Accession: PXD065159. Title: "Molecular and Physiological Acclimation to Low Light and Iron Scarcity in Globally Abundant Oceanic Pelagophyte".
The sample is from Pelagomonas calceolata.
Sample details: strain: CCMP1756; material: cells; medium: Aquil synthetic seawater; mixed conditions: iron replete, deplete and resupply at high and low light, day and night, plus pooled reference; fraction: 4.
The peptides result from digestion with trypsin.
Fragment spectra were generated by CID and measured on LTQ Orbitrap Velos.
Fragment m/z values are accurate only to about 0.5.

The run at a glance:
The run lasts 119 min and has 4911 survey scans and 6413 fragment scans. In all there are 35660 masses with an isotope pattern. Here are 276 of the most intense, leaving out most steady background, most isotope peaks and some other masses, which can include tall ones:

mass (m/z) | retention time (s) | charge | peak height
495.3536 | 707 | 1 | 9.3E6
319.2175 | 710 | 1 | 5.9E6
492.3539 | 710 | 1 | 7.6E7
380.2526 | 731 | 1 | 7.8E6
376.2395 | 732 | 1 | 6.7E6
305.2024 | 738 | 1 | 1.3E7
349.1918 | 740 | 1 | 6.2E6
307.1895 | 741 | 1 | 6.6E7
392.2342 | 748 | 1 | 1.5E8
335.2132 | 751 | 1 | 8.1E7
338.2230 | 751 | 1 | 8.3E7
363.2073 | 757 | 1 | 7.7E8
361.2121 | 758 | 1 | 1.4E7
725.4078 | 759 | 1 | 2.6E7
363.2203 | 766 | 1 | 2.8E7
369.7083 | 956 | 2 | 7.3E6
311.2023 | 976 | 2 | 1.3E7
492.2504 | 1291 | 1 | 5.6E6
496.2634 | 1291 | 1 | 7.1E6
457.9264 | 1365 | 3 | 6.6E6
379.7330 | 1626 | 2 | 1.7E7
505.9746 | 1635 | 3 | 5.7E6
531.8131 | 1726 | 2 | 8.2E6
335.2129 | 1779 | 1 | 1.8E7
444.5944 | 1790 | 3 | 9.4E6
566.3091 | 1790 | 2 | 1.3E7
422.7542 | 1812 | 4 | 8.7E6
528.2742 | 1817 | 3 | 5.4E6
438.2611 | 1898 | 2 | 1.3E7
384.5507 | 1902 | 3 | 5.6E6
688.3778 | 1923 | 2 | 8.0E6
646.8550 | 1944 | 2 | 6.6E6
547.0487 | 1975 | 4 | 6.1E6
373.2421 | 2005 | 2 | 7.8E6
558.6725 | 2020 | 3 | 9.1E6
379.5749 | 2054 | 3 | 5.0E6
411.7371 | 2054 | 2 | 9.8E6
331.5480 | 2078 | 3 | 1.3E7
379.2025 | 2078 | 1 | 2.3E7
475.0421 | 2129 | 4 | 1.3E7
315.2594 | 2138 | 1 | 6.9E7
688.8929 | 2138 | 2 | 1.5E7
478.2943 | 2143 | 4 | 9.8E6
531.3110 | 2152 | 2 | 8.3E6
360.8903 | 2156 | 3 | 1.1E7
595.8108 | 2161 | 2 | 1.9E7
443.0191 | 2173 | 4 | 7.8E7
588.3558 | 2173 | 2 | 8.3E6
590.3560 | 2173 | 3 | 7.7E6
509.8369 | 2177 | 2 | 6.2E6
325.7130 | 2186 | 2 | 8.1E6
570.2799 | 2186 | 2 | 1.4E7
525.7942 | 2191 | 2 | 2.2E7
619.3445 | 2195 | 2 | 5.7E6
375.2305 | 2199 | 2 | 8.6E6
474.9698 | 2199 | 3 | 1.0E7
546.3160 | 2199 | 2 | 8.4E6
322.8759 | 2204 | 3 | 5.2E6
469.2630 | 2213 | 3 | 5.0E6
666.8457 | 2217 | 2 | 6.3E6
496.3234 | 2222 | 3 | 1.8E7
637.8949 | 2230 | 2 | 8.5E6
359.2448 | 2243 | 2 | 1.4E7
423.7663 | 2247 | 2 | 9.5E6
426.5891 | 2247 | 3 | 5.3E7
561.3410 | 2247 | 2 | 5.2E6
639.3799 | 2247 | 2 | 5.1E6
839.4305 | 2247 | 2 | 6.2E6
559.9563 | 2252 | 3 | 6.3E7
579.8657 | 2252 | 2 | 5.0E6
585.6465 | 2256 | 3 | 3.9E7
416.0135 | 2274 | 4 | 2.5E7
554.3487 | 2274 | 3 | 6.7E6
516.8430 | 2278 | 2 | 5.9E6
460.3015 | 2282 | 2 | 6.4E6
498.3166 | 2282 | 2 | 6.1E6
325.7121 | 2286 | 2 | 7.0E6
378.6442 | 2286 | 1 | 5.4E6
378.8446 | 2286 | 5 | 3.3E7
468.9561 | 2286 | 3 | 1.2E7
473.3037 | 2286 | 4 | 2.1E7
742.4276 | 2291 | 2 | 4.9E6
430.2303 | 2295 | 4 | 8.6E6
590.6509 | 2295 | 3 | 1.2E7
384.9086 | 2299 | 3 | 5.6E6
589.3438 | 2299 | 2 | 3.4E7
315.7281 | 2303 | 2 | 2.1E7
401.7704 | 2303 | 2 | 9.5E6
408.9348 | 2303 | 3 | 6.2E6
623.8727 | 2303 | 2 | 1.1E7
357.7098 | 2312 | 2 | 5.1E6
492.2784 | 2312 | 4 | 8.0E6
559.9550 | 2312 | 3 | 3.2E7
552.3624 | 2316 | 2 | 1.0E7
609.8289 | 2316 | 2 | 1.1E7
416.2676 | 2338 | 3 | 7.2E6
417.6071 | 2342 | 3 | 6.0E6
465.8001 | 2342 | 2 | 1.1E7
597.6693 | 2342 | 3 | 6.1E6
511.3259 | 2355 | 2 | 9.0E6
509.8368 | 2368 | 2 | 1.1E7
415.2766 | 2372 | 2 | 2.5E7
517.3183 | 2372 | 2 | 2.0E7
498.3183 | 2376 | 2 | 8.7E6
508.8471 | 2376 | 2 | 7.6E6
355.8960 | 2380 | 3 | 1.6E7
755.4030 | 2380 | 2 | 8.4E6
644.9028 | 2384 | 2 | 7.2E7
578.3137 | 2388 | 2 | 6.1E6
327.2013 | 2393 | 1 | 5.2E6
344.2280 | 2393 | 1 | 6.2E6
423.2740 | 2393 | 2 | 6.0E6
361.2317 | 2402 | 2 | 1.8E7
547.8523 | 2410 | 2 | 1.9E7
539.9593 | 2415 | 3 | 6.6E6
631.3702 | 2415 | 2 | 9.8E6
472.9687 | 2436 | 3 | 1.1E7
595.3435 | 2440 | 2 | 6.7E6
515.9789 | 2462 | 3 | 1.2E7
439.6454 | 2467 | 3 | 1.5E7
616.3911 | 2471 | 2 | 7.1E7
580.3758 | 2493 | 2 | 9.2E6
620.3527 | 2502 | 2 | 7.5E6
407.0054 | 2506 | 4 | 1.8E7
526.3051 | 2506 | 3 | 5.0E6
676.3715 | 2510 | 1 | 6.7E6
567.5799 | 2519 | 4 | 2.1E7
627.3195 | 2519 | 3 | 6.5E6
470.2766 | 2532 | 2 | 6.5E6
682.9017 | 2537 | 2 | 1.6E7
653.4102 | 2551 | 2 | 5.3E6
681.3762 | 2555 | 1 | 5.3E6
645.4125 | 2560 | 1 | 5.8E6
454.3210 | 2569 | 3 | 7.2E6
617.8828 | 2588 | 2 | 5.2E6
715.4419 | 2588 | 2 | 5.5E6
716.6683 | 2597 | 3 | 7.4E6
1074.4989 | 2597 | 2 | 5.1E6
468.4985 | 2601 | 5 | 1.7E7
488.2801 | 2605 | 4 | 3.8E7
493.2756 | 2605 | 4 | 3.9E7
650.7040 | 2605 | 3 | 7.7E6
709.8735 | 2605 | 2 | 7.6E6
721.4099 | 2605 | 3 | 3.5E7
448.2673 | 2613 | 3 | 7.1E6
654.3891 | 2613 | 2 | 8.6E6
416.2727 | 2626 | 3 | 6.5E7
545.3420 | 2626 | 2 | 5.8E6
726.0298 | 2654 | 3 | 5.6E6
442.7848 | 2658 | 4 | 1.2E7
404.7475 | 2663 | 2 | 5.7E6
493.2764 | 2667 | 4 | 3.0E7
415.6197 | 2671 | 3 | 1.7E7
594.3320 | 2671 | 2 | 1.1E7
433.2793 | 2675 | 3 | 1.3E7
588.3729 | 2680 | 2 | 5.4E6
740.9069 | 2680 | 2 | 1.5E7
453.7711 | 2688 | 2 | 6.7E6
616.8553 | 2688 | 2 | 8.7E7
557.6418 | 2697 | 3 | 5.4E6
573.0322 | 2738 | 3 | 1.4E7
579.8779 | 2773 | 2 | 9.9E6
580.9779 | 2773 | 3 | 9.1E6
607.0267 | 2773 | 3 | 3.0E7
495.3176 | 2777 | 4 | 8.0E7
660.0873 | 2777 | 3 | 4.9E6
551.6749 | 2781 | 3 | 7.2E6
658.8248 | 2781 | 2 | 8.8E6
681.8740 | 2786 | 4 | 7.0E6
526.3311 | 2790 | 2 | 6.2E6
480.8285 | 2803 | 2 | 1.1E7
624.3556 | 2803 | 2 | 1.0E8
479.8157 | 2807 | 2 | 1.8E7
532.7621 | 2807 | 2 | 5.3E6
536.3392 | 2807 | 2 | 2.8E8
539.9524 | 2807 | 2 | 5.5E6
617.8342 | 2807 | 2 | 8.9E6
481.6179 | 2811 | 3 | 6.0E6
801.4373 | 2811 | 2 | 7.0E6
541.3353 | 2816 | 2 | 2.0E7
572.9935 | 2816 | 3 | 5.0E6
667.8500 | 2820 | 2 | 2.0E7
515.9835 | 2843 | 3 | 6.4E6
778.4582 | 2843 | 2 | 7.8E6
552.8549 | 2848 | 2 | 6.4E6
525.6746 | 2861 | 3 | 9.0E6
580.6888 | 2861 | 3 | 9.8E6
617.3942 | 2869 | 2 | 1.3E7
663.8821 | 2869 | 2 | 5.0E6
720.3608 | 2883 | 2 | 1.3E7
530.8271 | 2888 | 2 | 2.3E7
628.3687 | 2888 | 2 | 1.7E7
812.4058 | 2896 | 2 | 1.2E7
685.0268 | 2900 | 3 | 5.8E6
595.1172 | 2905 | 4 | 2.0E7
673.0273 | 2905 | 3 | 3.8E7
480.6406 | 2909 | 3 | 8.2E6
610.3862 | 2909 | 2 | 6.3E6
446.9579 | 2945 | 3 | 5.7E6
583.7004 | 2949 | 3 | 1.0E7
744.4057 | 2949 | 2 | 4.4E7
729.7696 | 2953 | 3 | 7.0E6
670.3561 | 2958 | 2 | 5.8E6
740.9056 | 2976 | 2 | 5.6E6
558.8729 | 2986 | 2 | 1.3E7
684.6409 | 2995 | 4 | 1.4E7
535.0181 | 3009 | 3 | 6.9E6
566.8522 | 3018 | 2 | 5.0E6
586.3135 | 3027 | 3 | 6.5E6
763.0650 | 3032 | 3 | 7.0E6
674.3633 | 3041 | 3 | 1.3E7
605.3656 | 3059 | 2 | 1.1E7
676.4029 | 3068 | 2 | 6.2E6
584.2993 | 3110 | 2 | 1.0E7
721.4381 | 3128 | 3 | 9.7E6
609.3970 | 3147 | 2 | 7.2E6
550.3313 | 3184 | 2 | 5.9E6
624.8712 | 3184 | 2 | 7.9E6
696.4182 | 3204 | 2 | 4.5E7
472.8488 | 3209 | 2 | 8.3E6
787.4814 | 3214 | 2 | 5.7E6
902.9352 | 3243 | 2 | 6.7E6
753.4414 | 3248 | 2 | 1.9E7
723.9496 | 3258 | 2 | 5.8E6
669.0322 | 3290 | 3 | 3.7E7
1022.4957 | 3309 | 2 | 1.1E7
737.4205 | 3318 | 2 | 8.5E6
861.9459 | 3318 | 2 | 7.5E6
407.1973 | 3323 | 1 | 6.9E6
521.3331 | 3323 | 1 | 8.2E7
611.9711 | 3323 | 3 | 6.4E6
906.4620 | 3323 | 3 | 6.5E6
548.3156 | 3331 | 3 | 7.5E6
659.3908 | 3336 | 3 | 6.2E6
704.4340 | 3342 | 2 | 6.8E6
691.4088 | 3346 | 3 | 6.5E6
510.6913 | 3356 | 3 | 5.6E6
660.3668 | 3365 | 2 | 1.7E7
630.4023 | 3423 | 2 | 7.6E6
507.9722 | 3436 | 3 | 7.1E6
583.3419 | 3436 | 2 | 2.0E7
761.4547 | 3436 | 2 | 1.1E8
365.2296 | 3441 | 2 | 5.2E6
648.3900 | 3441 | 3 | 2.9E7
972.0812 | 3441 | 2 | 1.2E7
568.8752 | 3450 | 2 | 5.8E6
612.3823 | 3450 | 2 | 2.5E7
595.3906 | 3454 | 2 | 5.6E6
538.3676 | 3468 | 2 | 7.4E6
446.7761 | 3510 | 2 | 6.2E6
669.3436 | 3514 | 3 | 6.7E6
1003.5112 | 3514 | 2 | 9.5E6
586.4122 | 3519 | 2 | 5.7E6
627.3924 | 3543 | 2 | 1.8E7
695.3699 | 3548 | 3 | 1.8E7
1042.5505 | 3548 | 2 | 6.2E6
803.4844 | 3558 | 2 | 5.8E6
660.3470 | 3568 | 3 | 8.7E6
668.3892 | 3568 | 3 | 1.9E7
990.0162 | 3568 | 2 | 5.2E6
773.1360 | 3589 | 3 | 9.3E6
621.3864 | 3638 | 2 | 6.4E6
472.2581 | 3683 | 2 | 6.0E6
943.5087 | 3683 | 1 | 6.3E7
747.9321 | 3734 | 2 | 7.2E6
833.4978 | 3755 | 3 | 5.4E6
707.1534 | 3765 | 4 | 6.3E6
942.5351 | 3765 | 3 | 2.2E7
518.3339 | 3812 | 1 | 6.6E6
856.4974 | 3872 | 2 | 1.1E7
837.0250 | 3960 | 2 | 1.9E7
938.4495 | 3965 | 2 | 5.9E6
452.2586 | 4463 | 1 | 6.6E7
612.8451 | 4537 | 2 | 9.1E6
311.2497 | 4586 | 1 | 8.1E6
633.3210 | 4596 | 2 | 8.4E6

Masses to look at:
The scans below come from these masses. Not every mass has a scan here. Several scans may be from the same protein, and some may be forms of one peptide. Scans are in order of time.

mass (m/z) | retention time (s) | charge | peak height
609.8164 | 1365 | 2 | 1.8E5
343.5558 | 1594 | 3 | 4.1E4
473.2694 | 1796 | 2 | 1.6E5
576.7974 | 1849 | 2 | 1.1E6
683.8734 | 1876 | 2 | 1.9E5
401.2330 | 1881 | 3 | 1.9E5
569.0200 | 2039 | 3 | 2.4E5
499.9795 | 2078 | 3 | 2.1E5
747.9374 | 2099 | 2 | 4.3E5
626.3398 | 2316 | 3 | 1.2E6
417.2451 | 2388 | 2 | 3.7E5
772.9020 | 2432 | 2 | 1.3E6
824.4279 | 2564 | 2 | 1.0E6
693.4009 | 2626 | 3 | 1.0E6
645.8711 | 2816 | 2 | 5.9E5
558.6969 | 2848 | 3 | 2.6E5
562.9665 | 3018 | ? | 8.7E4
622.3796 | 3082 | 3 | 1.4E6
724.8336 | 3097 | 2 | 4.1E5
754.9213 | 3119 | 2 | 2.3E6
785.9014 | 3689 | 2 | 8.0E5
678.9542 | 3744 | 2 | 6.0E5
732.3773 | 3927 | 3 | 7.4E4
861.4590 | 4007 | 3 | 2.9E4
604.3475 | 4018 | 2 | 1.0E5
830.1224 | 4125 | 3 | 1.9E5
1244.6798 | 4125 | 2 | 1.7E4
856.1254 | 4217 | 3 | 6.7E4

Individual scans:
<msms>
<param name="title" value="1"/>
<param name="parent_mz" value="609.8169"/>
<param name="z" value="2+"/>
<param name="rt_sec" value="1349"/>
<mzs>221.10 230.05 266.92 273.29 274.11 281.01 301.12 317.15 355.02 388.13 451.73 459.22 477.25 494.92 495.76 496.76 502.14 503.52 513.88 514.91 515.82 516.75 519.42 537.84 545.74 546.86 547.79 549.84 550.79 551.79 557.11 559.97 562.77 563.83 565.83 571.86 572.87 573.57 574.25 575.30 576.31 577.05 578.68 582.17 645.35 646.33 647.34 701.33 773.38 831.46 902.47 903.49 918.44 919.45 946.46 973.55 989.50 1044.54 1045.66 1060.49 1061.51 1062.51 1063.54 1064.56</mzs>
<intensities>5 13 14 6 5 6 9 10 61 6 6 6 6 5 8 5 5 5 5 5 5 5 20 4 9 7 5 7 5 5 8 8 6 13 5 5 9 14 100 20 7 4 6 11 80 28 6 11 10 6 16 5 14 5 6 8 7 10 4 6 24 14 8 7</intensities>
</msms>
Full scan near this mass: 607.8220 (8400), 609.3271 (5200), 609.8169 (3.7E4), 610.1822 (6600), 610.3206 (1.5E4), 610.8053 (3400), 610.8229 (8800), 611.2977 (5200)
Interpretation: (+229.16)-ASADAQEAAR (99%)
Annotated peaks: 317.15 is y3, 645.35 is y6, 831.46 is y8, 918.44 is y9, 301.12 is b1, 388.13 is b2, 459.22 is b3, 773.38 is b6, 902.47 is b7, 973.55 is b8, 1044.54 is b9, 273.29 is a1, 574.25 is y5 or b4, 646.33 is y6 13C, 903.49 is b7 13C, 919.45 is y9 13C, 1045.66 is b9 13C

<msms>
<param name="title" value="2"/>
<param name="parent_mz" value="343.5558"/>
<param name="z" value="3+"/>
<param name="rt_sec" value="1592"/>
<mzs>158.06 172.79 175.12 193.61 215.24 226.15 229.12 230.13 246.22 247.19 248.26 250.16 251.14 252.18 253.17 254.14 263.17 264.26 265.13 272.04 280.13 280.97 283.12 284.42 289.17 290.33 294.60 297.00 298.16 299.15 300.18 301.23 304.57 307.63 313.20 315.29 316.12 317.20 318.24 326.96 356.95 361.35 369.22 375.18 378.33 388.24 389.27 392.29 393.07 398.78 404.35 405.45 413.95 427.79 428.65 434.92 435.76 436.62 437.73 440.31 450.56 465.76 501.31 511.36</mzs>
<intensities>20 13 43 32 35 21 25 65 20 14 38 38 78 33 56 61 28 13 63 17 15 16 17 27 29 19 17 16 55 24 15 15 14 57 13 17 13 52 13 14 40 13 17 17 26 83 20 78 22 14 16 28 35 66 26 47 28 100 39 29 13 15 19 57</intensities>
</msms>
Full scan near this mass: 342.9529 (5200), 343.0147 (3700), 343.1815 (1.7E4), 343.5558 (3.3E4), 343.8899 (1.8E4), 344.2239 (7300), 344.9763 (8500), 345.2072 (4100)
Interpretation: (+229.16)-RAALAAAR (90%)
Annotated peaks: 175.12 is y1, 246.22 is y2, 317.20 is y3, 388.24 is y4, 501.31 is y5, 251.14 is y5^2, 356.95 is b5^2, 392.29 is b6^2, 427.79 is b7^2, 389.27 is y4 13C

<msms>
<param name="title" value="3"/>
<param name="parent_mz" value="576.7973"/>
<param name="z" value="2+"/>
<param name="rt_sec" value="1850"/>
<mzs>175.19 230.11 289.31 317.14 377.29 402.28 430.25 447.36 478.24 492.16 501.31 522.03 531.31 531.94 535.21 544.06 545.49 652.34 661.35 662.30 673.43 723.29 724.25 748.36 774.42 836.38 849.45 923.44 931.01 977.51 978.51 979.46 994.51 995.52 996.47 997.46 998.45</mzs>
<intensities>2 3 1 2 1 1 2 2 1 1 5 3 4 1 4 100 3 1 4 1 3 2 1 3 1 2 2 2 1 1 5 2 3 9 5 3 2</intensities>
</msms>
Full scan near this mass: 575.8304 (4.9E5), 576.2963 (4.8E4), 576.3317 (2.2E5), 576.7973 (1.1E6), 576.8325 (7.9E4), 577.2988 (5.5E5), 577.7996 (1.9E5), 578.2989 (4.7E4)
Interpretation: (+229.16)-SIAC(+57.02)STER (90%)
Annotated peaks: 723.29 is y6, 836.38 is y7, 317.14 is b1, 430.25 is b2, 501.31 is b3, 661.35 is b4, 748.36 is b5, 849.45 is b6, 978.51 is b7, 402.28 is a2, 662.30 is b4 13C, 724.25 is y6 13C, 979.46 is b7 13C

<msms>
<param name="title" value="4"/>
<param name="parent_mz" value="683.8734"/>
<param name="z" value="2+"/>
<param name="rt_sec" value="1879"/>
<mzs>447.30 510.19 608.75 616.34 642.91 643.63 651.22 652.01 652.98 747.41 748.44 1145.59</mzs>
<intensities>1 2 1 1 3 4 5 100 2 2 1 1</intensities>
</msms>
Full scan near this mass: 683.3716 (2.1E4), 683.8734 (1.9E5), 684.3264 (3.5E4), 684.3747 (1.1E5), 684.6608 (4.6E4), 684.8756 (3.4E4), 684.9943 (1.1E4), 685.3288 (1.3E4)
Interpretation: (+229.16)-NM(+15.99)EGSGVAK(+229.16) (90%)
Annotated peaks: 447.30 is y2

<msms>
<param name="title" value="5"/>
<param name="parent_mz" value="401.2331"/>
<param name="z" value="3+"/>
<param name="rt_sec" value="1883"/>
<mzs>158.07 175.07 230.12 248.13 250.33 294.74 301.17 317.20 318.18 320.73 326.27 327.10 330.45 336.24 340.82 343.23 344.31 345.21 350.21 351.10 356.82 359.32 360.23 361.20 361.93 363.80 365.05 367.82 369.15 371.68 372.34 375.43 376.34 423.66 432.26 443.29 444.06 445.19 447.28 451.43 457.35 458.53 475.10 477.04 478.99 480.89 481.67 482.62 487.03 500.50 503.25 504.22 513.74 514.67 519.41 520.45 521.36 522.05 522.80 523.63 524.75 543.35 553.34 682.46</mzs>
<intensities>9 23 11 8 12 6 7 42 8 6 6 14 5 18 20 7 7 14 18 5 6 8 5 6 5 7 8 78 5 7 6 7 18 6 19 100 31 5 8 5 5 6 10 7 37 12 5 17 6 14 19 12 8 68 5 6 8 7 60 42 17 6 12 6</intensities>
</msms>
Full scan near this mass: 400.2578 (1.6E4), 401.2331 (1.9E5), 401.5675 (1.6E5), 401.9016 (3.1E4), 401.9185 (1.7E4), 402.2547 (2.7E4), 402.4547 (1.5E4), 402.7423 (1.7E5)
Interpretation: (+229.16)-LRAEADAAR (95%)
Annotated peaks: 175.07 is y1, 317.20 is y3, 432.26 is y4, 503.25 is y5, 343.23 is b1, 250.33 is b2^2, 350.21 is b4^2, 443.29 is b6^2, 478.99 is b7^2, 514.67 is b8^2, 158.07 is y1-NH3, 553.34 is b3-NH3

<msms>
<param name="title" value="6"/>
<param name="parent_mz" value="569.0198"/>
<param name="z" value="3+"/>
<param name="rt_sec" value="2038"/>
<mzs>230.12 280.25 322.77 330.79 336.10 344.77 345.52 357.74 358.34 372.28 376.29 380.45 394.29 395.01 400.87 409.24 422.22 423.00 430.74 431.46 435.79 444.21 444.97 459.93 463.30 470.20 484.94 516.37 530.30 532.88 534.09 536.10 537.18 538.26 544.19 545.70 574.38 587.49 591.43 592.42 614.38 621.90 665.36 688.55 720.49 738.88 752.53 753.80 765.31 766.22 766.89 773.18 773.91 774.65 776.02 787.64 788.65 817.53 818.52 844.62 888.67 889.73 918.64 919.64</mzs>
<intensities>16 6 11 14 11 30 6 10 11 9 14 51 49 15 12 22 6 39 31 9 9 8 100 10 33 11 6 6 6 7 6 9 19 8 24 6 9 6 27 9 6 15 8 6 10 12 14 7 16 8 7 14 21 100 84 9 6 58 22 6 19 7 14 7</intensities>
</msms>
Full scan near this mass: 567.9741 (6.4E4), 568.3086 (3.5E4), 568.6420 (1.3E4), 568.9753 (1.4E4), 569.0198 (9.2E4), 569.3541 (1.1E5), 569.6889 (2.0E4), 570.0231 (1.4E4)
Interpretation: (+229.16)-K(+229.16)TVTPEQSK(+229.16) (99%)
Annotated peaks: 376.29 is y1, 463.30 is y2, 591.43 is y3, 720.49 is y4, 817.53 is y5, 409.24 is y5^2, 918.64 is y6, 459.93 is y6^2, 587.49 is b1, 688.55 is b2, 344.77 is b2^2, 787.64 is b3, 394.29 is b3^2, 888.67 is b4, 444.97 is b4^2, 621.90 is b7^2, 665.36 is b8^2, 358.34 is y1-H2O, 574.38 is y3-NH3, 592.42 is y3 13C, 818.52 is y5 13C, 889.73 is b4 13C, 919.64 is y6 13C

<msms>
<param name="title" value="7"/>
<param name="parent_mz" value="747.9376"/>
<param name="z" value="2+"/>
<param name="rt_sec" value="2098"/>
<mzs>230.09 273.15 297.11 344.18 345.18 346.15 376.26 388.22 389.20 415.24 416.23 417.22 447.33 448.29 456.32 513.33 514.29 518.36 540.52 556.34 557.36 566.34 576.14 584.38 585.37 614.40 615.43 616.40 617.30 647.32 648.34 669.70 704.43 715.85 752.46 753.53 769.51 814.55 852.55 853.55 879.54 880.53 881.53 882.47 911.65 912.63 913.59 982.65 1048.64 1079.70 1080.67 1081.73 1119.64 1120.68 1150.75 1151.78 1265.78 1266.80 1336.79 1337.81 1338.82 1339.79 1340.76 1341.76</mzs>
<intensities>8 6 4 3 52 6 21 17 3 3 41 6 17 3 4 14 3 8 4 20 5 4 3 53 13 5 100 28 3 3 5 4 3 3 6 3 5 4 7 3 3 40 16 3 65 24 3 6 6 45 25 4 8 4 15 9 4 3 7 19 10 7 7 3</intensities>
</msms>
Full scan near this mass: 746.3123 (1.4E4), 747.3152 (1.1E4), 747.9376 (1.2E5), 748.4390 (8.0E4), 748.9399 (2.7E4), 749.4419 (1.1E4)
Interpretation: (+229.16)-DAPAPAQPAAK(+229.16) (99%)
Annotated peaks: 376.26 is y1, 447.33 is y2, 518.36 is y3, 615.43 is y4, 814.55 is y6, 911.65 is y7, 456.32 is y7^2, 982.65 is y8, 1079.70 is y9, 540.52 is y9^2, 1150.75 is y10, 345.18 is b1, 416.23 is b2, 513.33 is b3, 584.38 is b4, 752.46 is b6, 880.53 is b7, 1048.64 is b9, 1119.64 is b10, 566.34 is b4-H2O, 388.22 is a2, 556.34 is a4, 852.55 is a7, 417.22 is b2 13C, 448.29 is y2 13C, 514.29 is b3 13C, 585.37 is b4 13C, 616.40 is y4 13C, 753.53 is b6 13C, 881.53 is b7 13C, 912.63 is y7 13C, 1080.67 is y9 13C, 1120.68 is b10 13C, 1151.78 is y10 13C

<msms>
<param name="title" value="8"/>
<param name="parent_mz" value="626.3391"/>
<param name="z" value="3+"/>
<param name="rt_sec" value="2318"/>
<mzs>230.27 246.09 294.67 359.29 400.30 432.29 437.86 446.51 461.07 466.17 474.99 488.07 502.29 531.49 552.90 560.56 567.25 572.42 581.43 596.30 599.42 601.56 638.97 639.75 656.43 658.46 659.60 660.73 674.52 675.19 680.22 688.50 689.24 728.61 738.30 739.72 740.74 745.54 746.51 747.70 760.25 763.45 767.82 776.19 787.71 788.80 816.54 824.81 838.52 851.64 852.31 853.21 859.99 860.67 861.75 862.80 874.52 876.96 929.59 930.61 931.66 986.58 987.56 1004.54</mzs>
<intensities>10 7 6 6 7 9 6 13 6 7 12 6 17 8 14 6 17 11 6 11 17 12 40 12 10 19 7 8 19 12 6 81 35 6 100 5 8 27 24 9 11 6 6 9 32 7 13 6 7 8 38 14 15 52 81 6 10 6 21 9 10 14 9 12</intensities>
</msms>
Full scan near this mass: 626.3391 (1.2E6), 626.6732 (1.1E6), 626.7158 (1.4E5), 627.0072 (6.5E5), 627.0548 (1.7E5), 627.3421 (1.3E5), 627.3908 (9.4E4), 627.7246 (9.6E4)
Interpretation: none found

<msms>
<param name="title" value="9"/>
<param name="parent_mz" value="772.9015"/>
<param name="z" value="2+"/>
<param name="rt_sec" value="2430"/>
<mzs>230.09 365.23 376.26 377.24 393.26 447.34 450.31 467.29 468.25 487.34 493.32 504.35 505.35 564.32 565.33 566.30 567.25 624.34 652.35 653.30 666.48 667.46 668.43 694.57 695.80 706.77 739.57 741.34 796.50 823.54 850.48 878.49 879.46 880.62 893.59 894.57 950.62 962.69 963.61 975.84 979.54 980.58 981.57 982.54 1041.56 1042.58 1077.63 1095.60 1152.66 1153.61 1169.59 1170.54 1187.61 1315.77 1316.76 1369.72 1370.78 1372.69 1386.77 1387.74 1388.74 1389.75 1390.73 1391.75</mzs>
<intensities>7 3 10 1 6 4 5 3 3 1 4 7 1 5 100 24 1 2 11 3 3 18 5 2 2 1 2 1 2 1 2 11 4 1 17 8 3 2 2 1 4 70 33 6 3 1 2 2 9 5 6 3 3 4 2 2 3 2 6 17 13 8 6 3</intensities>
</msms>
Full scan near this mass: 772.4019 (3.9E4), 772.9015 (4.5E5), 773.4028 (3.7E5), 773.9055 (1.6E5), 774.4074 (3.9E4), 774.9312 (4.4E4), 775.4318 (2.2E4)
Interpretation: (+229.16)-YGDSPEYQK(+229.16) (99%)
Annotated peaks: 376.26 is y1, 504.35 is y2, 667.46 is y3, 796.50 is y4, 893.59 is y5, 447.34 is y5^2, 980.58 is y6, 1152.66 is y8, 393.26 is b1, 450.31 is b2, 565.33 is b3, 652.35 is b4, 878.49 is b6, 1041.56 is b7, 1169.59 is b8, 962.69 is y6-H2O, 1077.63 is y7-H2O, 365.23 is a1, 377.24 is y1 13C, 505.35 is y2 13C, 566.30 is b3 13C, 653.30 is b4 13C, 668.43 is y3 13C, 879.46 is b6 13C, 894.57 is y5 13C, 981.57 is y6 13C, 1042.58 is b7 13C, 1153.61 is y8 13C, 1170.54 is b8 13C

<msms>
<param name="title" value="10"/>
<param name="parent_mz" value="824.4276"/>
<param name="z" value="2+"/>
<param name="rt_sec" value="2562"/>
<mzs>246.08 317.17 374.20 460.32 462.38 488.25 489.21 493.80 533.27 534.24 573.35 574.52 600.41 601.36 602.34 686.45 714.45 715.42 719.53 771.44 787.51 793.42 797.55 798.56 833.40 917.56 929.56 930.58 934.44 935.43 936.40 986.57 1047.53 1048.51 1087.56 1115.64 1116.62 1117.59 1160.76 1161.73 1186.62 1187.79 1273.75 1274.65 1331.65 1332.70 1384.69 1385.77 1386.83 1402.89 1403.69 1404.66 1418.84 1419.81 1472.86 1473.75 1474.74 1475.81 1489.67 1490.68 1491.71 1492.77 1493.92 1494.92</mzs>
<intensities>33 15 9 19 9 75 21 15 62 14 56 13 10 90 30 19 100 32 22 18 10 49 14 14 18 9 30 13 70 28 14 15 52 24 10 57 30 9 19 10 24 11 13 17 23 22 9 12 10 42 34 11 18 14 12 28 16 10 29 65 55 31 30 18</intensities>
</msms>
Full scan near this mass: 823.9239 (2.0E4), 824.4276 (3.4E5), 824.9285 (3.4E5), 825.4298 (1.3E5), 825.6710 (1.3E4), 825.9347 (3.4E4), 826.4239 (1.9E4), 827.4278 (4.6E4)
Interpretation: (+229.16)-SGNLLTNGEASEAR (99%)
Annotated peaks: 246.08 is y2, 462.38 is y4, 533.27 is y5, 833.40 is y8, 934.44 is y9, 1047.53 is y10, 1274.65 is y12, 1331.65 is y13, 317.17 is b1, 374.20 is b2, 488.25 is b3, 601.36 is b4, 714.45 is b5, 929.56 is b7, 986.57 is b8, 1115.64 is b9, 1186.62 is b10, 1273.75 is b11, 1473.75 is b13, 797.55 is b6-H2O, 798.56 is b6-NH3, 1384.69 is b12-H2O, 1385.77 is b12-NH3, 460.32 is a3, 573.35 is a4, 686.45 is a5, 787.51 is a6, 1087.56 is a9, 489.21 is b3 13C, 534.24 is y5 13C, 602.34 is b4 13C, 715.42 is b5 13C, 930.58 is b7 13C, 935.43 is y9 13C, 1048.51 is y10 13C, 1116.62 is b9 13C, 1187.79 is b10 13C, 1332.70 is y13 13C, 1386.83 is b12-NH3 13C, 1474.74 is b13 13C

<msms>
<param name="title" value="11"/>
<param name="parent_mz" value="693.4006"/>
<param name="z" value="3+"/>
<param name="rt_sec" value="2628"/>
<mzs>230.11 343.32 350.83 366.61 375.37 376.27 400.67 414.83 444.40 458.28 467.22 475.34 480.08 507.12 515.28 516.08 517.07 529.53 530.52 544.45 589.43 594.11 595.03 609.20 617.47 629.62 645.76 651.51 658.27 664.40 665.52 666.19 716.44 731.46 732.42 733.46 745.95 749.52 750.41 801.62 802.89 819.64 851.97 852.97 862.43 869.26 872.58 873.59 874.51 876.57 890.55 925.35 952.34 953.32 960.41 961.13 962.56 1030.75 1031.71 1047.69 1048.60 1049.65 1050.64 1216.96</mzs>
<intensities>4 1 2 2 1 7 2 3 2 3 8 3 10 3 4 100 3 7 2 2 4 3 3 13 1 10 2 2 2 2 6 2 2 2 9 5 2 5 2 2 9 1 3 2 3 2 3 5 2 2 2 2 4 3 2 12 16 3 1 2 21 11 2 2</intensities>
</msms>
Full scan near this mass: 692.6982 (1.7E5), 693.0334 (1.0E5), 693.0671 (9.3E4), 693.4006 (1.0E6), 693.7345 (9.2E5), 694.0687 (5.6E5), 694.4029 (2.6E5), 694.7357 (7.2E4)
Interpretation: (+229.16)-LK(+229.16)QSN(+0.98)GEIC(+57.02)NVK(+229.16) (95%)
Annotated peaks: 376.27 is y1, 475.34 is y2, 589.43 is y3, 749.52 is y4, 862.43 is y5, 1048.60 is y7, 343.32 is b1, 350.83 is b2^2, 414.83 is b3^2, 1030.75 is b5, 516.08 is b5^2, 609.20 is b7^2, 665.52 is b8^2, 802.89 is b10^2, 851.97 is b11^2, 732.42 is y4-NH3, 733.46 is y4-NH3 13C, 750.41 is y4 13C, 1031.71 is b5 13C, 1049.65 is y7 13C

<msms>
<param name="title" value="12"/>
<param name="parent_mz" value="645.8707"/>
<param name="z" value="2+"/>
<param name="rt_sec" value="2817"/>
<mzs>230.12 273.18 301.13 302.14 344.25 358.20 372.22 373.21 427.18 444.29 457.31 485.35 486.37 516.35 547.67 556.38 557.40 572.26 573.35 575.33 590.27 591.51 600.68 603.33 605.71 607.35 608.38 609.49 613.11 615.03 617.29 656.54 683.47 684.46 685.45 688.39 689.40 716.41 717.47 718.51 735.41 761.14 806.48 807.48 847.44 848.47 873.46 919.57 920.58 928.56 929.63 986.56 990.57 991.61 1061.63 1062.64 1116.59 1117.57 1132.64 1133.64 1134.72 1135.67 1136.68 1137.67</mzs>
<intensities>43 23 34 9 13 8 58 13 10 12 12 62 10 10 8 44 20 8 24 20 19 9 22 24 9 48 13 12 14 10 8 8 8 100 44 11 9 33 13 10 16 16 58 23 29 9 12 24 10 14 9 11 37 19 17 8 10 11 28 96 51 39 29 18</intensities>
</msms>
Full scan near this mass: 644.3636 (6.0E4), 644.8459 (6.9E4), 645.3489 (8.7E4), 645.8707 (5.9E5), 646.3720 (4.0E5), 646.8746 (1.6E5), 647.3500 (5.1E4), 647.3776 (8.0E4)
Interpretation: (+229.16)-AAIAQPFSTR (95%)
Annotated peaks: 607.35 is y5, 735.41 is y6, 806.48 is y7, 919.57 is y8, 990.57 is y9, 301.13 is b1, 372.22 is b2, 485.35 is b3, 556.38 is b4, 684.46 is b5, 928.56 is b7, 1116.59 is b9, 273.18 is a1, 344.25 is a2, 457.31 is a3, 656.54 is a5, 373.21 is b2 13C, 486.37 is b3 13C, 557.40 is b4 13C, 608.38 is y5 13C, 685.45 is b5 13C, 807.48 is y7 13C, 920.58 is y8 13C, 929.63 is b7 13C, 991.61 is y9 13C

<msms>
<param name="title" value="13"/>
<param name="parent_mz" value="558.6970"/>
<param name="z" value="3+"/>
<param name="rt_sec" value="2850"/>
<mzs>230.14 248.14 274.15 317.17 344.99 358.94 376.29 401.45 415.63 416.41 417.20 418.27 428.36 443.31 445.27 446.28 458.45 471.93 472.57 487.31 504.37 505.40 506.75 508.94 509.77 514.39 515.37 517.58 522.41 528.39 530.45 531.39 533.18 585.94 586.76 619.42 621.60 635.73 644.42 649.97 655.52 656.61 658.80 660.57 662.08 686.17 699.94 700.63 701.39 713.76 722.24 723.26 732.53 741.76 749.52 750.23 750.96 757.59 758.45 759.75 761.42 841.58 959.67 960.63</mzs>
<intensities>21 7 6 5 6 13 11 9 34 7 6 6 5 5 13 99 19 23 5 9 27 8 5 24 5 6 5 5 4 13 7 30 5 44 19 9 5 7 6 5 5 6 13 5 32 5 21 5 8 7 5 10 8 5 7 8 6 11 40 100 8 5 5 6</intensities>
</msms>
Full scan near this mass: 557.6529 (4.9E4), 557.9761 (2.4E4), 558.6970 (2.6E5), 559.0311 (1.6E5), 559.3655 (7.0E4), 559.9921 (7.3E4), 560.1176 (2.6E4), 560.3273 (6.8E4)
Interpretation: (+229.16)-EK(+229.16)ILLDQK(+229.16) (99%)
Annotated peaks: 376.29 is y1, 504.37 is y2, 619.42 is y3, 732.53 is y4, 658.80 is y7^2, 358.94 is b2^2, 415.63 is b3^2, 471.93 is b4^2, 528.39 is b5^2, 585.94 is b6^2, 487.31 is y2-NH3, 505.40 is y2 13C

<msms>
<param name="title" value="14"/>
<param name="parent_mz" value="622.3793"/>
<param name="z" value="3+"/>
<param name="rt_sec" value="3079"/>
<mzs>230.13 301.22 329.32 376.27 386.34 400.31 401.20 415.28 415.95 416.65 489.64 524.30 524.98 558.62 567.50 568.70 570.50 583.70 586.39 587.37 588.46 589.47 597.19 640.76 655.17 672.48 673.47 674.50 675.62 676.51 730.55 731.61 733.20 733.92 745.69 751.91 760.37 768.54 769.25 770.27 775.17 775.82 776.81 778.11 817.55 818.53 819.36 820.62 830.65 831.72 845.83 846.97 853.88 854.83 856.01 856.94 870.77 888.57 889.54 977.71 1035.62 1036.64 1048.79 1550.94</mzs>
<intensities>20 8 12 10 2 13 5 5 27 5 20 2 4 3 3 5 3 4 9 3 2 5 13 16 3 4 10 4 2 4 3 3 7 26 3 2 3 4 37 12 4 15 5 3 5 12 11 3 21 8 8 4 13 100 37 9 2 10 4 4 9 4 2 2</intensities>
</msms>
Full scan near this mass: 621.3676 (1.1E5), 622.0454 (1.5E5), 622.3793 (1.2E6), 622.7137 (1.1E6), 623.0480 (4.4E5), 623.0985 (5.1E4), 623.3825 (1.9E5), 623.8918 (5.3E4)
Interpretation: (+229.16)-VAWSGSAFPK(+229.16)K(+229.16) (99%)
Annotated peaks: 376.27 is y1, 830.65 is y3, 415.95 is y3^2, 977.71 is y4, 1048.79 is y5, 524.98 is y5^2, 568.70 is y6^2, 597.19 is y7^2, 640.76 is y8^2, 733.92 is y9^2, 769.25 is y10^2, 329.32 is b1, 400.31 is b2, 586.39 is b3, 673.47 is b4, 730.55 is b5, 817.55 is b6, 888.57 is b7, 1035.62 is b8, 745.69 is b10^2, 301.22 is a1, 489.64 is y4^2 or y9^3, 401.20 is b2 13C, 587.37 is b3 13C, 674.50 is b4 13C, 831.72 is y3 13C, 889.54 is b7 13C, 1036.64 is b8 13C

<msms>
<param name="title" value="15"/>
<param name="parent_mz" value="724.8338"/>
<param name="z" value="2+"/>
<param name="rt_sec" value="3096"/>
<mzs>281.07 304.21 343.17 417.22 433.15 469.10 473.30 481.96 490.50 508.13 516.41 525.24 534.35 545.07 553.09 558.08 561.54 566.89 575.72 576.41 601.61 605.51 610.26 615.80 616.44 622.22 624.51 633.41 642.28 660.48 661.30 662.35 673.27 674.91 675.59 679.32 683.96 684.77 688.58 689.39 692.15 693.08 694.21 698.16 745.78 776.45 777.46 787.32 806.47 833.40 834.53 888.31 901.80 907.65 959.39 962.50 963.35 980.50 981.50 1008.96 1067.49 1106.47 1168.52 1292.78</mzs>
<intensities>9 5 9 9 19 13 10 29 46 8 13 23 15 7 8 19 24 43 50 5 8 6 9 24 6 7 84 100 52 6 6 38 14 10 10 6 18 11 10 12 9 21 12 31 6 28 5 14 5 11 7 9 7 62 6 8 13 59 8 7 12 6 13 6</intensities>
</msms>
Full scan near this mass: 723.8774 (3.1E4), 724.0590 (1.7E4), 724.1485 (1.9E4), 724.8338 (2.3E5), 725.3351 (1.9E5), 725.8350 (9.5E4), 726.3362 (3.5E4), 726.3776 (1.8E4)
Interpretation: (+229.16)-IM(+15.99)ATNGM(+15.99)STDF (99%)
Annotated peaks: 281.07 is y2, 469.10 is y4, 673.27 is y6, 787.32 is y7, 888.31 is y8, 959.39 is y9, 1106.47 is y10, 343.17 is b1, 490.50 is b2, 662.35 is b4, 776.45 is b5, 833.40 is b6, 980.50 is b7, 1067.49 is b8, 1168.52 is b9, 473.30 is b2-NH3, 962.50 is b7-H2O, 777.46 is b5 13C, 834.53 is b6 13C, 981.50 is b7 13C

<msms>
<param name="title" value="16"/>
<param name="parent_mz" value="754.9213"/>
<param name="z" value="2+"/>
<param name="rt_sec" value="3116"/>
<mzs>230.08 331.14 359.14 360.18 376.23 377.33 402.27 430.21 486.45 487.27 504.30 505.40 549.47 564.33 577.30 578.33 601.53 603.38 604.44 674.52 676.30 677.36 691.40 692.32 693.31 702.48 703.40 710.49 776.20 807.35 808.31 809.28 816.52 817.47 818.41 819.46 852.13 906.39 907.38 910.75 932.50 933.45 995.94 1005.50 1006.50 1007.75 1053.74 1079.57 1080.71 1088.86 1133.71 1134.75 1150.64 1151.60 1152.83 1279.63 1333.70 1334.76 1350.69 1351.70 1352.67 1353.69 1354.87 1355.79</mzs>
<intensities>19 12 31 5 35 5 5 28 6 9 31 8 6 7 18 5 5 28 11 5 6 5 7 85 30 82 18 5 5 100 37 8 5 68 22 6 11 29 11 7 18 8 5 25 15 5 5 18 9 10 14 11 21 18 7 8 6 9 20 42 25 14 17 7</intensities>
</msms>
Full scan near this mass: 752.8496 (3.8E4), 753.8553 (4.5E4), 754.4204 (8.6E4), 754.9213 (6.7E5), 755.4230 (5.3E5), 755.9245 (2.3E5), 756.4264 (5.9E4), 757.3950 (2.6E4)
Interpretation: (+229.16)-EAFDDVVQK(+229.16) (99%)
Annotated peaks: 376.23 is y1, 504.30 is y2, 603.38 is y3, 702.48 is y4, 817.47 is y5, 932.50 is y6, 1079.57 is y7, 1150.64 is y8, 359.14 is b1, 430.21 is b2, 577.30 is b3, 692.32 is b4, 807.35 is b5, 906.39 is b6, 1005.50 is b7, 487.27 is y2-NH3, 331.14 is a1, 402.27 is a2, 360.18 is b1 13C, 377.33 is y1 13C, 505.40 is y2 13C, 578.33 is b3 13C, 604.44 is y3 13C, 693.31 is b4 13C, 703.40 is y4 13C, 808.31 is b5 13C, 818.41 is y5 13C, 907.38 is b6 13C, 933.45 is y6 13C, 1006.50 is b7 13C, 1080.71 is y7 13C, 1151.60 is y8 13C

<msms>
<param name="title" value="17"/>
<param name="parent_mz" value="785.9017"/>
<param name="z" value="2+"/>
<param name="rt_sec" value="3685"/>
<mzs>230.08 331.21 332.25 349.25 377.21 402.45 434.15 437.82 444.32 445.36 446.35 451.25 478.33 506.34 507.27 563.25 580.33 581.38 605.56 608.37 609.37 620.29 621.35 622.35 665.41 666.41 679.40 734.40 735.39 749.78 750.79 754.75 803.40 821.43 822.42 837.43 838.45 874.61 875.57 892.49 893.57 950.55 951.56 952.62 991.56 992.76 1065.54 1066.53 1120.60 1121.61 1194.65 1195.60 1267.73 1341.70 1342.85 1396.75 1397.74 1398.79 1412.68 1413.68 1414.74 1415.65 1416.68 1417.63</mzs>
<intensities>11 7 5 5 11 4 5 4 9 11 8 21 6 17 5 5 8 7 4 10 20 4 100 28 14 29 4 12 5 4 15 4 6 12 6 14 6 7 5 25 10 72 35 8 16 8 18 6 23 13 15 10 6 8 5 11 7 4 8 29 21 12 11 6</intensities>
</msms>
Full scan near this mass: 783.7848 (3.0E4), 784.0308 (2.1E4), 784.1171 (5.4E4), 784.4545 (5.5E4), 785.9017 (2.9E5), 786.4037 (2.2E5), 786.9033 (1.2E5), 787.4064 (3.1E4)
Interpretation: (+229.16)-FEDISAVEFER (99%)
Annotated peaks: 451.25 is y3, 580.33 is y4, 679.40 is y5, 837.43 is y7, 950.55 is y8, 1065.54 is y9, 1194.65 is y10, 377.21 is b1, 506.34 is b2, 621.35 is b3, 734.40 is b4, 821.43 is b5, 892.49 is b6, 991.56 is b7, 1120.60 is b8, 1267.73 is b9, 1396.75 is b10, 434.15 is y3-NH3, 563.25 is y4-NH3, 331.21 is y5-H2O^2, 803.40 is b5-H2O, 874.61 is b6-H2O, 349.25 is a1, 478.33 is a2, 507.27 is b2 13C, 622.35 is b3 13C, 735.39 is b4 13C, 822.42 is b5 13C, 838.45 is y7 13C, 875.57 is b6-H2O 13C, 893.57 is b6 13C, 951.56 is y8 13C, 992.76 is b7 13C, 1066.53 is y9 13C, 1121.61 is b8 13C, 1195.60 is y10 13C, 1397.74 is b10 13C

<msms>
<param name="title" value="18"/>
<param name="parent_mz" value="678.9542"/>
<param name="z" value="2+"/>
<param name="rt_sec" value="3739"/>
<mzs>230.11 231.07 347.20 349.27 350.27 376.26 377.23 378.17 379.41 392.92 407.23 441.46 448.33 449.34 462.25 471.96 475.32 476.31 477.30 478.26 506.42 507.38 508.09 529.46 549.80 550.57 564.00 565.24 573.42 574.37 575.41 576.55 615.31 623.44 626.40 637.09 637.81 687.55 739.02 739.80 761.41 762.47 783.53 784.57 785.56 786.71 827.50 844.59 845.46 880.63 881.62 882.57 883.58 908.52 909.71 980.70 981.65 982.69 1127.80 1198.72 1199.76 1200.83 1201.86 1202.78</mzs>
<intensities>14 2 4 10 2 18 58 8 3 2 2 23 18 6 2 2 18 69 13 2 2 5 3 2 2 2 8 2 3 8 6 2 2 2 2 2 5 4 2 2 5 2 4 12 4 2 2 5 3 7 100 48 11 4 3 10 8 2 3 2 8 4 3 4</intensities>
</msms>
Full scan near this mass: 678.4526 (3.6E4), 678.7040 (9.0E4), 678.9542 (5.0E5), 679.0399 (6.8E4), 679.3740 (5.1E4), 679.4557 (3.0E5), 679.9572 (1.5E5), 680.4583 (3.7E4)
Interpretation: (+229.16)-FVPPLVVK(+229.16) (99%)
Annotated peaks: 376.26 is y1, 475.32 is y2, 574.37 is y3, 687.55 is y4, 784.57 is y5, 881.62 is y6, 441.46 is y6^2, 980.70 is y7, 377.23 is b1, 476.31 is b2, 573.42 is b3, 783.53 is b5, 981.65 is b7, 349.27 is a1, 448.33 is a2, 378.17 is b1 13C, 477.30 is b2 13C, 785.56 is y5 13C, 982.69 is b7 13C

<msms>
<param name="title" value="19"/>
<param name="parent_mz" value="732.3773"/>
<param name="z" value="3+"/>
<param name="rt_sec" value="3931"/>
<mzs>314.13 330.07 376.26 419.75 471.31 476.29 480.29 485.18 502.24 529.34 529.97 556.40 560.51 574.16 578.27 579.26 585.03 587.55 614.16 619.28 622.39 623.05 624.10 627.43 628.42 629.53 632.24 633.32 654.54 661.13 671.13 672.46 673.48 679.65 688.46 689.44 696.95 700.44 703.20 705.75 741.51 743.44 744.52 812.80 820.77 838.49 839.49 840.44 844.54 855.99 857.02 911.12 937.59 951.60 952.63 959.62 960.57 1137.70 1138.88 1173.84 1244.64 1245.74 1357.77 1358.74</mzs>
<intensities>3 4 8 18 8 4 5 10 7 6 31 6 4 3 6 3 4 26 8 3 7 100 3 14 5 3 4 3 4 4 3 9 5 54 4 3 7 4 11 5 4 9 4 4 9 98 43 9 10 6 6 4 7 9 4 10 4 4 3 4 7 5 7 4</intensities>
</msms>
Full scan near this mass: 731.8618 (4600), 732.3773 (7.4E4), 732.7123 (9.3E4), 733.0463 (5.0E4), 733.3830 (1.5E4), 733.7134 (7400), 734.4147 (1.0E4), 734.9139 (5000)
Interpretation: (+229.16)-VDEVATDVDALPNAAYFR (99%)
Annotated peaks: 485.18 is y3, 556.40 is y4, 627.43 is y5, 741.51 is y6, 838.49 is y7, 419.75 is y7^2, 951.60 is y8, 476.29 is y8^2, 1137.70 is y10, 672.46 is b4, 743.44 is b5, 844.54 is b6, 959.62 is b7, 529.97 is b8^2, 587.55 is b9^2, 1244.64 is b10, 623.05 is b10^2, 1357.77 is b11, 679.65 is b11^2, 820.77 is b14^2, 855.99 is b15^2, 937.59 is b16^2, 628.42 is y5 13C, 673.48 is b4 13C, 744.52 is b5 13C, 839.49 is y7 13C, 952.63 is y8 13C, 960.57 is b7 13C, 1138.88 is y10 13C, 1245.74 is b10 13C, 1358.74 is b11 13C

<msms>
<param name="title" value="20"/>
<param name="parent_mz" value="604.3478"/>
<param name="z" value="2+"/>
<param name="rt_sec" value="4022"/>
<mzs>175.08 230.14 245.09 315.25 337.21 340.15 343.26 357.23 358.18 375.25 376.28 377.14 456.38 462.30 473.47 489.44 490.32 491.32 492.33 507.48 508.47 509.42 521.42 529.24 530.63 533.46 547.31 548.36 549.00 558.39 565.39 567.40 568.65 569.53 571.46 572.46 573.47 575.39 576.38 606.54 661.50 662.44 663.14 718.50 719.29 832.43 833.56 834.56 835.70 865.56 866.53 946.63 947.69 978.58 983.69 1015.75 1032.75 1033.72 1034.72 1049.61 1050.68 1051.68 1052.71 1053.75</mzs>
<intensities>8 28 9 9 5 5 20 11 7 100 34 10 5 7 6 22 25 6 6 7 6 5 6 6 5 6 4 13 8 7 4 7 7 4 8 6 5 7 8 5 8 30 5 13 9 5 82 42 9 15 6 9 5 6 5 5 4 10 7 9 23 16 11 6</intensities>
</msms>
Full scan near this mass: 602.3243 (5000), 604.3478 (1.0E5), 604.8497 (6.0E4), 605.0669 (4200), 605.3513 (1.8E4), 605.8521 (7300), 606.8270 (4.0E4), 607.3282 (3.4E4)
Interpretation: (+229.16)-LFDLDLSR (98%)
Annotated peaks: 175.08 is y1, 375.25 is y3, 865.56 is y7, 343.26 is b1, 833.56 is b5, 946.63 is b6, 1033.72 is b7, 357.23 is y3-H2O, 1015.75 is b7-H2O, 315.25 is a1, 462.30 is a2, 490.32 is y4 or b2, 718.50 is y6 or b4, 376.28 is y3 13C, 834.56 is b5 13C, 866.53 is y7 13C, 947.69 is b6 13C, 1034.72 is b7 13C

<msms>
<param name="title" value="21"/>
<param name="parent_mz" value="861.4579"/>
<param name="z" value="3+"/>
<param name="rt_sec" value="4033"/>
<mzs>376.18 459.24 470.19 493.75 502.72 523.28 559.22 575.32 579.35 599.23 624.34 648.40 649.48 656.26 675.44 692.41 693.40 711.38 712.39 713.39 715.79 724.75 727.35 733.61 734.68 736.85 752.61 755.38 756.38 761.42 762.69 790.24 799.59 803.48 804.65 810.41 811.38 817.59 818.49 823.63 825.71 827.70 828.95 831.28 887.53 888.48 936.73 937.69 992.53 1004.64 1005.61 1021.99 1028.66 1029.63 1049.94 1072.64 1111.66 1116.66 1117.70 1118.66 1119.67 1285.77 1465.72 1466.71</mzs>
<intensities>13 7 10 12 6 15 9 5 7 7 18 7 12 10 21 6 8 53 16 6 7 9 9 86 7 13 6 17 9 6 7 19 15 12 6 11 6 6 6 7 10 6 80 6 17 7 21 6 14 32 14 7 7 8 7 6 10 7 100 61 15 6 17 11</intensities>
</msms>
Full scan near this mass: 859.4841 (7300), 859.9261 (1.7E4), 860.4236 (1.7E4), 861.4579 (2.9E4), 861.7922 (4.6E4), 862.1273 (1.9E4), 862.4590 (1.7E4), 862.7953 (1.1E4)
Interpretation: (+229.16)-FVVGEGSVIPAWDEGVSTM(+15.99)K(+229.16) (99%)
Annotated peaks: 376.18 is y1, 523.28 is y2, 624.34 is y3, 711.38 is y4, 810.41 is y5, 1111.66 is y8, 649.48 is y9^2, 1465.72 is y11, 733.61 is y11^2, 790.24 is y12^2, 575.32 is b3, 761.42 is b5, 818.49 is b6, 1117.70 is b9, 1285.77 is b11, 736.85 is b12^2, 936.73 is b16^2, 693.40 is y4-H2O, 727.35 is b12-H2O^2, 1004.64 is y17^2 or b8, 712.39 is y4 13C, 811.38 is y5 13C, 1118.66 is b9 13C, 1466.71 is y11 13C

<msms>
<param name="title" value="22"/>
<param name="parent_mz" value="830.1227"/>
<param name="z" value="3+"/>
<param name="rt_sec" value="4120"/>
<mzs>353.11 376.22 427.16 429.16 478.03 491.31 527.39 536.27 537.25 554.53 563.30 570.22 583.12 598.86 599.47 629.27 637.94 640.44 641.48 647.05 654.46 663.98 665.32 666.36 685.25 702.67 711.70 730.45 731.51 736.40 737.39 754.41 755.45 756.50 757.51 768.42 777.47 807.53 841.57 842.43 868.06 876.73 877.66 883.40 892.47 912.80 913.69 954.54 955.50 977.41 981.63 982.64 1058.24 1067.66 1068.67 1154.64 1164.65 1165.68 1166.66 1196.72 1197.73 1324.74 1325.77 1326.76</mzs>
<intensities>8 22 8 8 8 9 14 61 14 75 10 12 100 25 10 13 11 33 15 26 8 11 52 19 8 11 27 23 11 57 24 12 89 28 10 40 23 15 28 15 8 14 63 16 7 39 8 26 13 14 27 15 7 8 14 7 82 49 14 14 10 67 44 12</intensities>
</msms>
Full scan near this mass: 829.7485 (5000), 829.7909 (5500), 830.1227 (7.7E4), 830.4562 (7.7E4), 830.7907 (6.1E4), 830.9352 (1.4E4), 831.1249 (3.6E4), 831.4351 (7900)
Interpretation: (+229.16)-LAIIDPESGAQPLFAAEC(+57.02)K(+229.16) (99%)
Annotated peaks: 376.22 is y1, 536.27 is y2, 665.32 is y3, 736.40 is y4, 807.53 is y5, 954.54 is y6, 1067.66 is y7, 1164.65 is y8, 647.05 is y9^2, 754.41 is y12^2, 527.39 is b3, 640.44 is b4, 755.45 is b5, 1068.67 is b8, 563.30 is b9^2, 1196.72 is b10, 598.86 is b10^2, 1324.74 is b11, 711.70 is b12^2, 768.42 is b13^2, 841.57 is b14^2, 912.80 is b16^2, 637.94 is y9-H2O^2, 554.53 is b9-H2O^2, 981.63 is y16^2 or b7, 537.25 is y2 13C, 641.48 is b4 13C, 666.36 is y3 13C, 737.39 is y4 13C, 756.50 is b5 13C, 955.50 is y6 13C, 1165.68 is y8 13C, 1197.73 is b10 13C, 1325.77 is b11 13C

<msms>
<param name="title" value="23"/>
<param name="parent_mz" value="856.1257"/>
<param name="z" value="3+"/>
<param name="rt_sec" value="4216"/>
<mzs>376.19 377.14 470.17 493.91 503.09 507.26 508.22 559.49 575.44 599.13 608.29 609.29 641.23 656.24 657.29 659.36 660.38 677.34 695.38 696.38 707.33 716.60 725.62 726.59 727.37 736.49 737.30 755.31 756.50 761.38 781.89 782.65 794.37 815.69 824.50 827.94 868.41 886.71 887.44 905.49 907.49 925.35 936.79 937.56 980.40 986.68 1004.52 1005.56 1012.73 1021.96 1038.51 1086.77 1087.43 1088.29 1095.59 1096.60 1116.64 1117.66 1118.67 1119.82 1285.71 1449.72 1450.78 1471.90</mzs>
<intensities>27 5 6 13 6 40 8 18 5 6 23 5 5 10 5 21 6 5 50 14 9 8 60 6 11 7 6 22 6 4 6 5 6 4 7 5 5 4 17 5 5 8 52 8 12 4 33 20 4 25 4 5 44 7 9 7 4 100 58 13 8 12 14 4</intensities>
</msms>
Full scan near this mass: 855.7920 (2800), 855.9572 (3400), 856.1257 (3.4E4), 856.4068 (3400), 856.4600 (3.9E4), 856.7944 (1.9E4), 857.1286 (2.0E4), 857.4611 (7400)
Relative to scan 21, this peptide measures about 16.00 Da lighter. Shared peaks include that scan's b3, b5, b9, b11, b12^2, b16^2 and y1. Moved by the same mass, divided by the ion's charge: scan 21's y2 to 507.26, y3 to 608.29, y4 to 695.38, y9^2 to 641.23, y11 to 1449.72.
Interpretation: (+229.16)-FVVGEGSVIPAWDEGVSTMK(+229.16) (99%)
Annotated peaks: 376.19 is y1, 507.26 is y2, 608.29 is y3, 695.38 is y4, 980.40 is y7, 641.23 is y9^2, 1449.72 is y11, 725.62 is y11^2, 781.89 is y12^2, 575.44 is b3, 761.38 is b5, 905.49 is b7, 1004.52 is b8, 1117.66 is b9, 559.49 is b9^2, 1285.71 is b11, 1471.90 is b12, 736.49 is b12^2, 936.79 is b16^2, 727.37 is b12-H2O^2, 887.44 is b7-H2O or b15^2, 1021.96 is b18-H2O^2 or b18-NH3^2, 1095.59 is y8 or y19^2, 508.22 is y2 13C, 609.29 is y3 13C, 696.38 is y4 13C, 1005.56 is b8 13C, 1118.67 is b9 13C

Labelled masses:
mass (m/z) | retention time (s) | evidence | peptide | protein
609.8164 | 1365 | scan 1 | (+229.16)-ASADAQEAAR | Uncharacterized protein (A0A8J2S9Q8)
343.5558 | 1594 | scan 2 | (+229.16)-RAALAAAR | a variant or close relative of Uncharacterized protein (A0A8J2S9Q8)
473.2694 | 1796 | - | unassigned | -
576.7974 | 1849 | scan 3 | (+229.16)-SIAC(+57.02)STER | asparagine synthase (glutamine-hydrolyzing) (A0A8J2SXA9)
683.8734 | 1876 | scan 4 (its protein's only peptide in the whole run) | (+229.16)-NM(+15.99)EGSGVAK(+229.16) | Glutathione reductase (A0A8J2WQ90) (rests on one peptide)
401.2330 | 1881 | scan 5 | (+229.16)-LRAEADAAR | Uncharacterized protein (A0A8J2S9Q8)
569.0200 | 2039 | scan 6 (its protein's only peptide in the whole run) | (+229.16)-K(+229.16)TVTPEQSK(+229.16) | Uncharacterized protein (A0A8J2SPY7) (rests on one peptide)
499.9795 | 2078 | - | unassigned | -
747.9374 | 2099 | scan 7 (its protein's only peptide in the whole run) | (+229.16)-DAPAPAQPAAK(+229.16) | Glyoxalase domain-containing protein 4 (A0A8J2X0T4) (rests on one peptide)
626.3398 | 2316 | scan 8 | unassigned | -
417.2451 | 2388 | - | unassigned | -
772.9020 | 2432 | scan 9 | (+229.16)-YGDSPEYQK(+229.16) | Steroid 5-alpha reductase C-terminal domain-containing protein (A0A8J2SEK2)
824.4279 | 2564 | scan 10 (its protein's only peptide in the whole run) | (+229.16)-SGNLLTNGEASEAR | Urease (A0A7S4A7N7) (rests on one peptide)
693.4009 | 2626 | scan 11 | (+229.16)-LK(+229.16)QSN(+0.98)GEIC(+57.02)NVK(+229.16) | Mesencephalic astrocyte-derived neurotrophic factor homolog (A0A7S3ZMQ0)
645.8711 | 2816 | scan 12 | (+229.16)-AAIAQPFSTR | Mesencephalic astrocyte-derived neurotrophic factor homolog (A0A7S3ZMQ0)
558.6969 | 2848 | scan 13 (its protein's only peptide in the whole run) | (+229.16)-EK(+229.16)ILLDQK(+229.16) | Elongation factor Ts, mitochondrial (A0A8J2SFN5) (rests on one peptide)
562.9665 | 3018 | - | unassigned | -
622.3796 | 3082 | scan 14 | (+229.16)-VAWSGSAFPK(+229.16)K(+229.16) | Steroid 5-alpha reductase C-terminal domain-containing protein (A0A8J2SEK2)
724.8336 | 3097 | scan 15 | (+229.16)-IM(+15.99)ATNGM(+15.99)STDF | Mesencephalic astrocyte-derived neurotrophic factor homolog (A0A7S3ZMQ0)
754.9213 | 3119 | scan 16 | (+229.16)-EAFDDVVQK(+229.16) | acetylornithine transaminase (A0A8J2SC26)
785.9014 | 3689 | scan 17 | (+229.16)-FEDISAVEFER | FACT complex subunit SSRP1 (A0A8J2WQK6)
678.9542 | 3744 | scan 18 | (+229.16)-FVPPLVVK(+229.16) | acetylornithine transaminase (A0A8J2SC26)
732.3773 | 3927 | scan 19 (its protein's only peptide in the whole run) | (+229.16)-VDEVATDVDALPNAAYFR | aspartate carbamoyltransferase (A0A8J2S825) (rests on one peptide)
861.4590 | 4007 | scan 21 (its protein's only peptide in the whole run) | (+229.16)-FVVGEGSVIPAWDEGVSTM(+15.99)K(+229.16) | peptidylprolyl isomerase (A0A8J2T040) (rests on one peptide)
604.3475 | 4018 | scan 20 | (+229.16)-LFDLDLSR | FACT complex subunit SSRP1 (A0A8J2WQK6)
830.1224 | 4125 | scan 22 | (+229.16)-LAIIDPESGAQPLFAAEC(+57.02)K(+229.16) | asparagine synthase (glutamine-hydrolyzing) (A0A8J2SXA9)
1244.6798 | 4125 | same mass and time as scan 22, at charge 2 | (+229.16)-LAIIDPESGAQPLFAAEC(+57.02)K(+229.16) | asparagine synthase (glutamine-hydrolyzing) (A0A8J2SXA9)
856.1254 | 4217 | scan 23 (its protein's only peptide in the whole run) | (+229.16)-FVVGEGSVIPAWDEGVSTMK(+229.16) | peptidylprolyl isomerase (A0A8J2T040) (rests on one peptide)

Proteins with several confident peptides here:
- Scans 1, 2 and 5: 3 peptides of Uncharacterized protein (PECAL_2P01540, A0A8J2S9Q8) or of its close relatives.
- Scans 3 and 22: 2 peptides of asparagine synthase (glutamine-hydrolyzing) (PECAL_5P03390, A0A8J2SXA9). These scans cover residues 86-104 and 571-578 of its 629 residues.
- Scans 9 and 14: 2 peptides of Steroid 5-alpha reductase C-terminal domain-containing protein (PECAL_2P14050, A0A8J2SEK2). These scans cover residues 269-277 and 306-316 of its 316 residues.
- Scans 11, 12 and 15: 3 peptides of Mesencephalic astrocyte-derived neurotrophic factor homolog (PCAL00307_LOCUS3652, A0A7S3ZMQ0). These scans cover residues 219-228, 238-249 and 299-309 of its 309 residues.
- Scans 16 and 18: 2 peptides of acetylornithine transaminase (PECAL_2P31610, A0A8J2SC26). These scans cover residues 44-52 and 414-421 of its 439 residues.
- Scans 17 and 20: 2 peptides of FACT complex subunit SSRP1 (PECAL_5P11250, A0A8J2WQK6). These scans cover residues 137-144 and 401-411 of its 677 residues.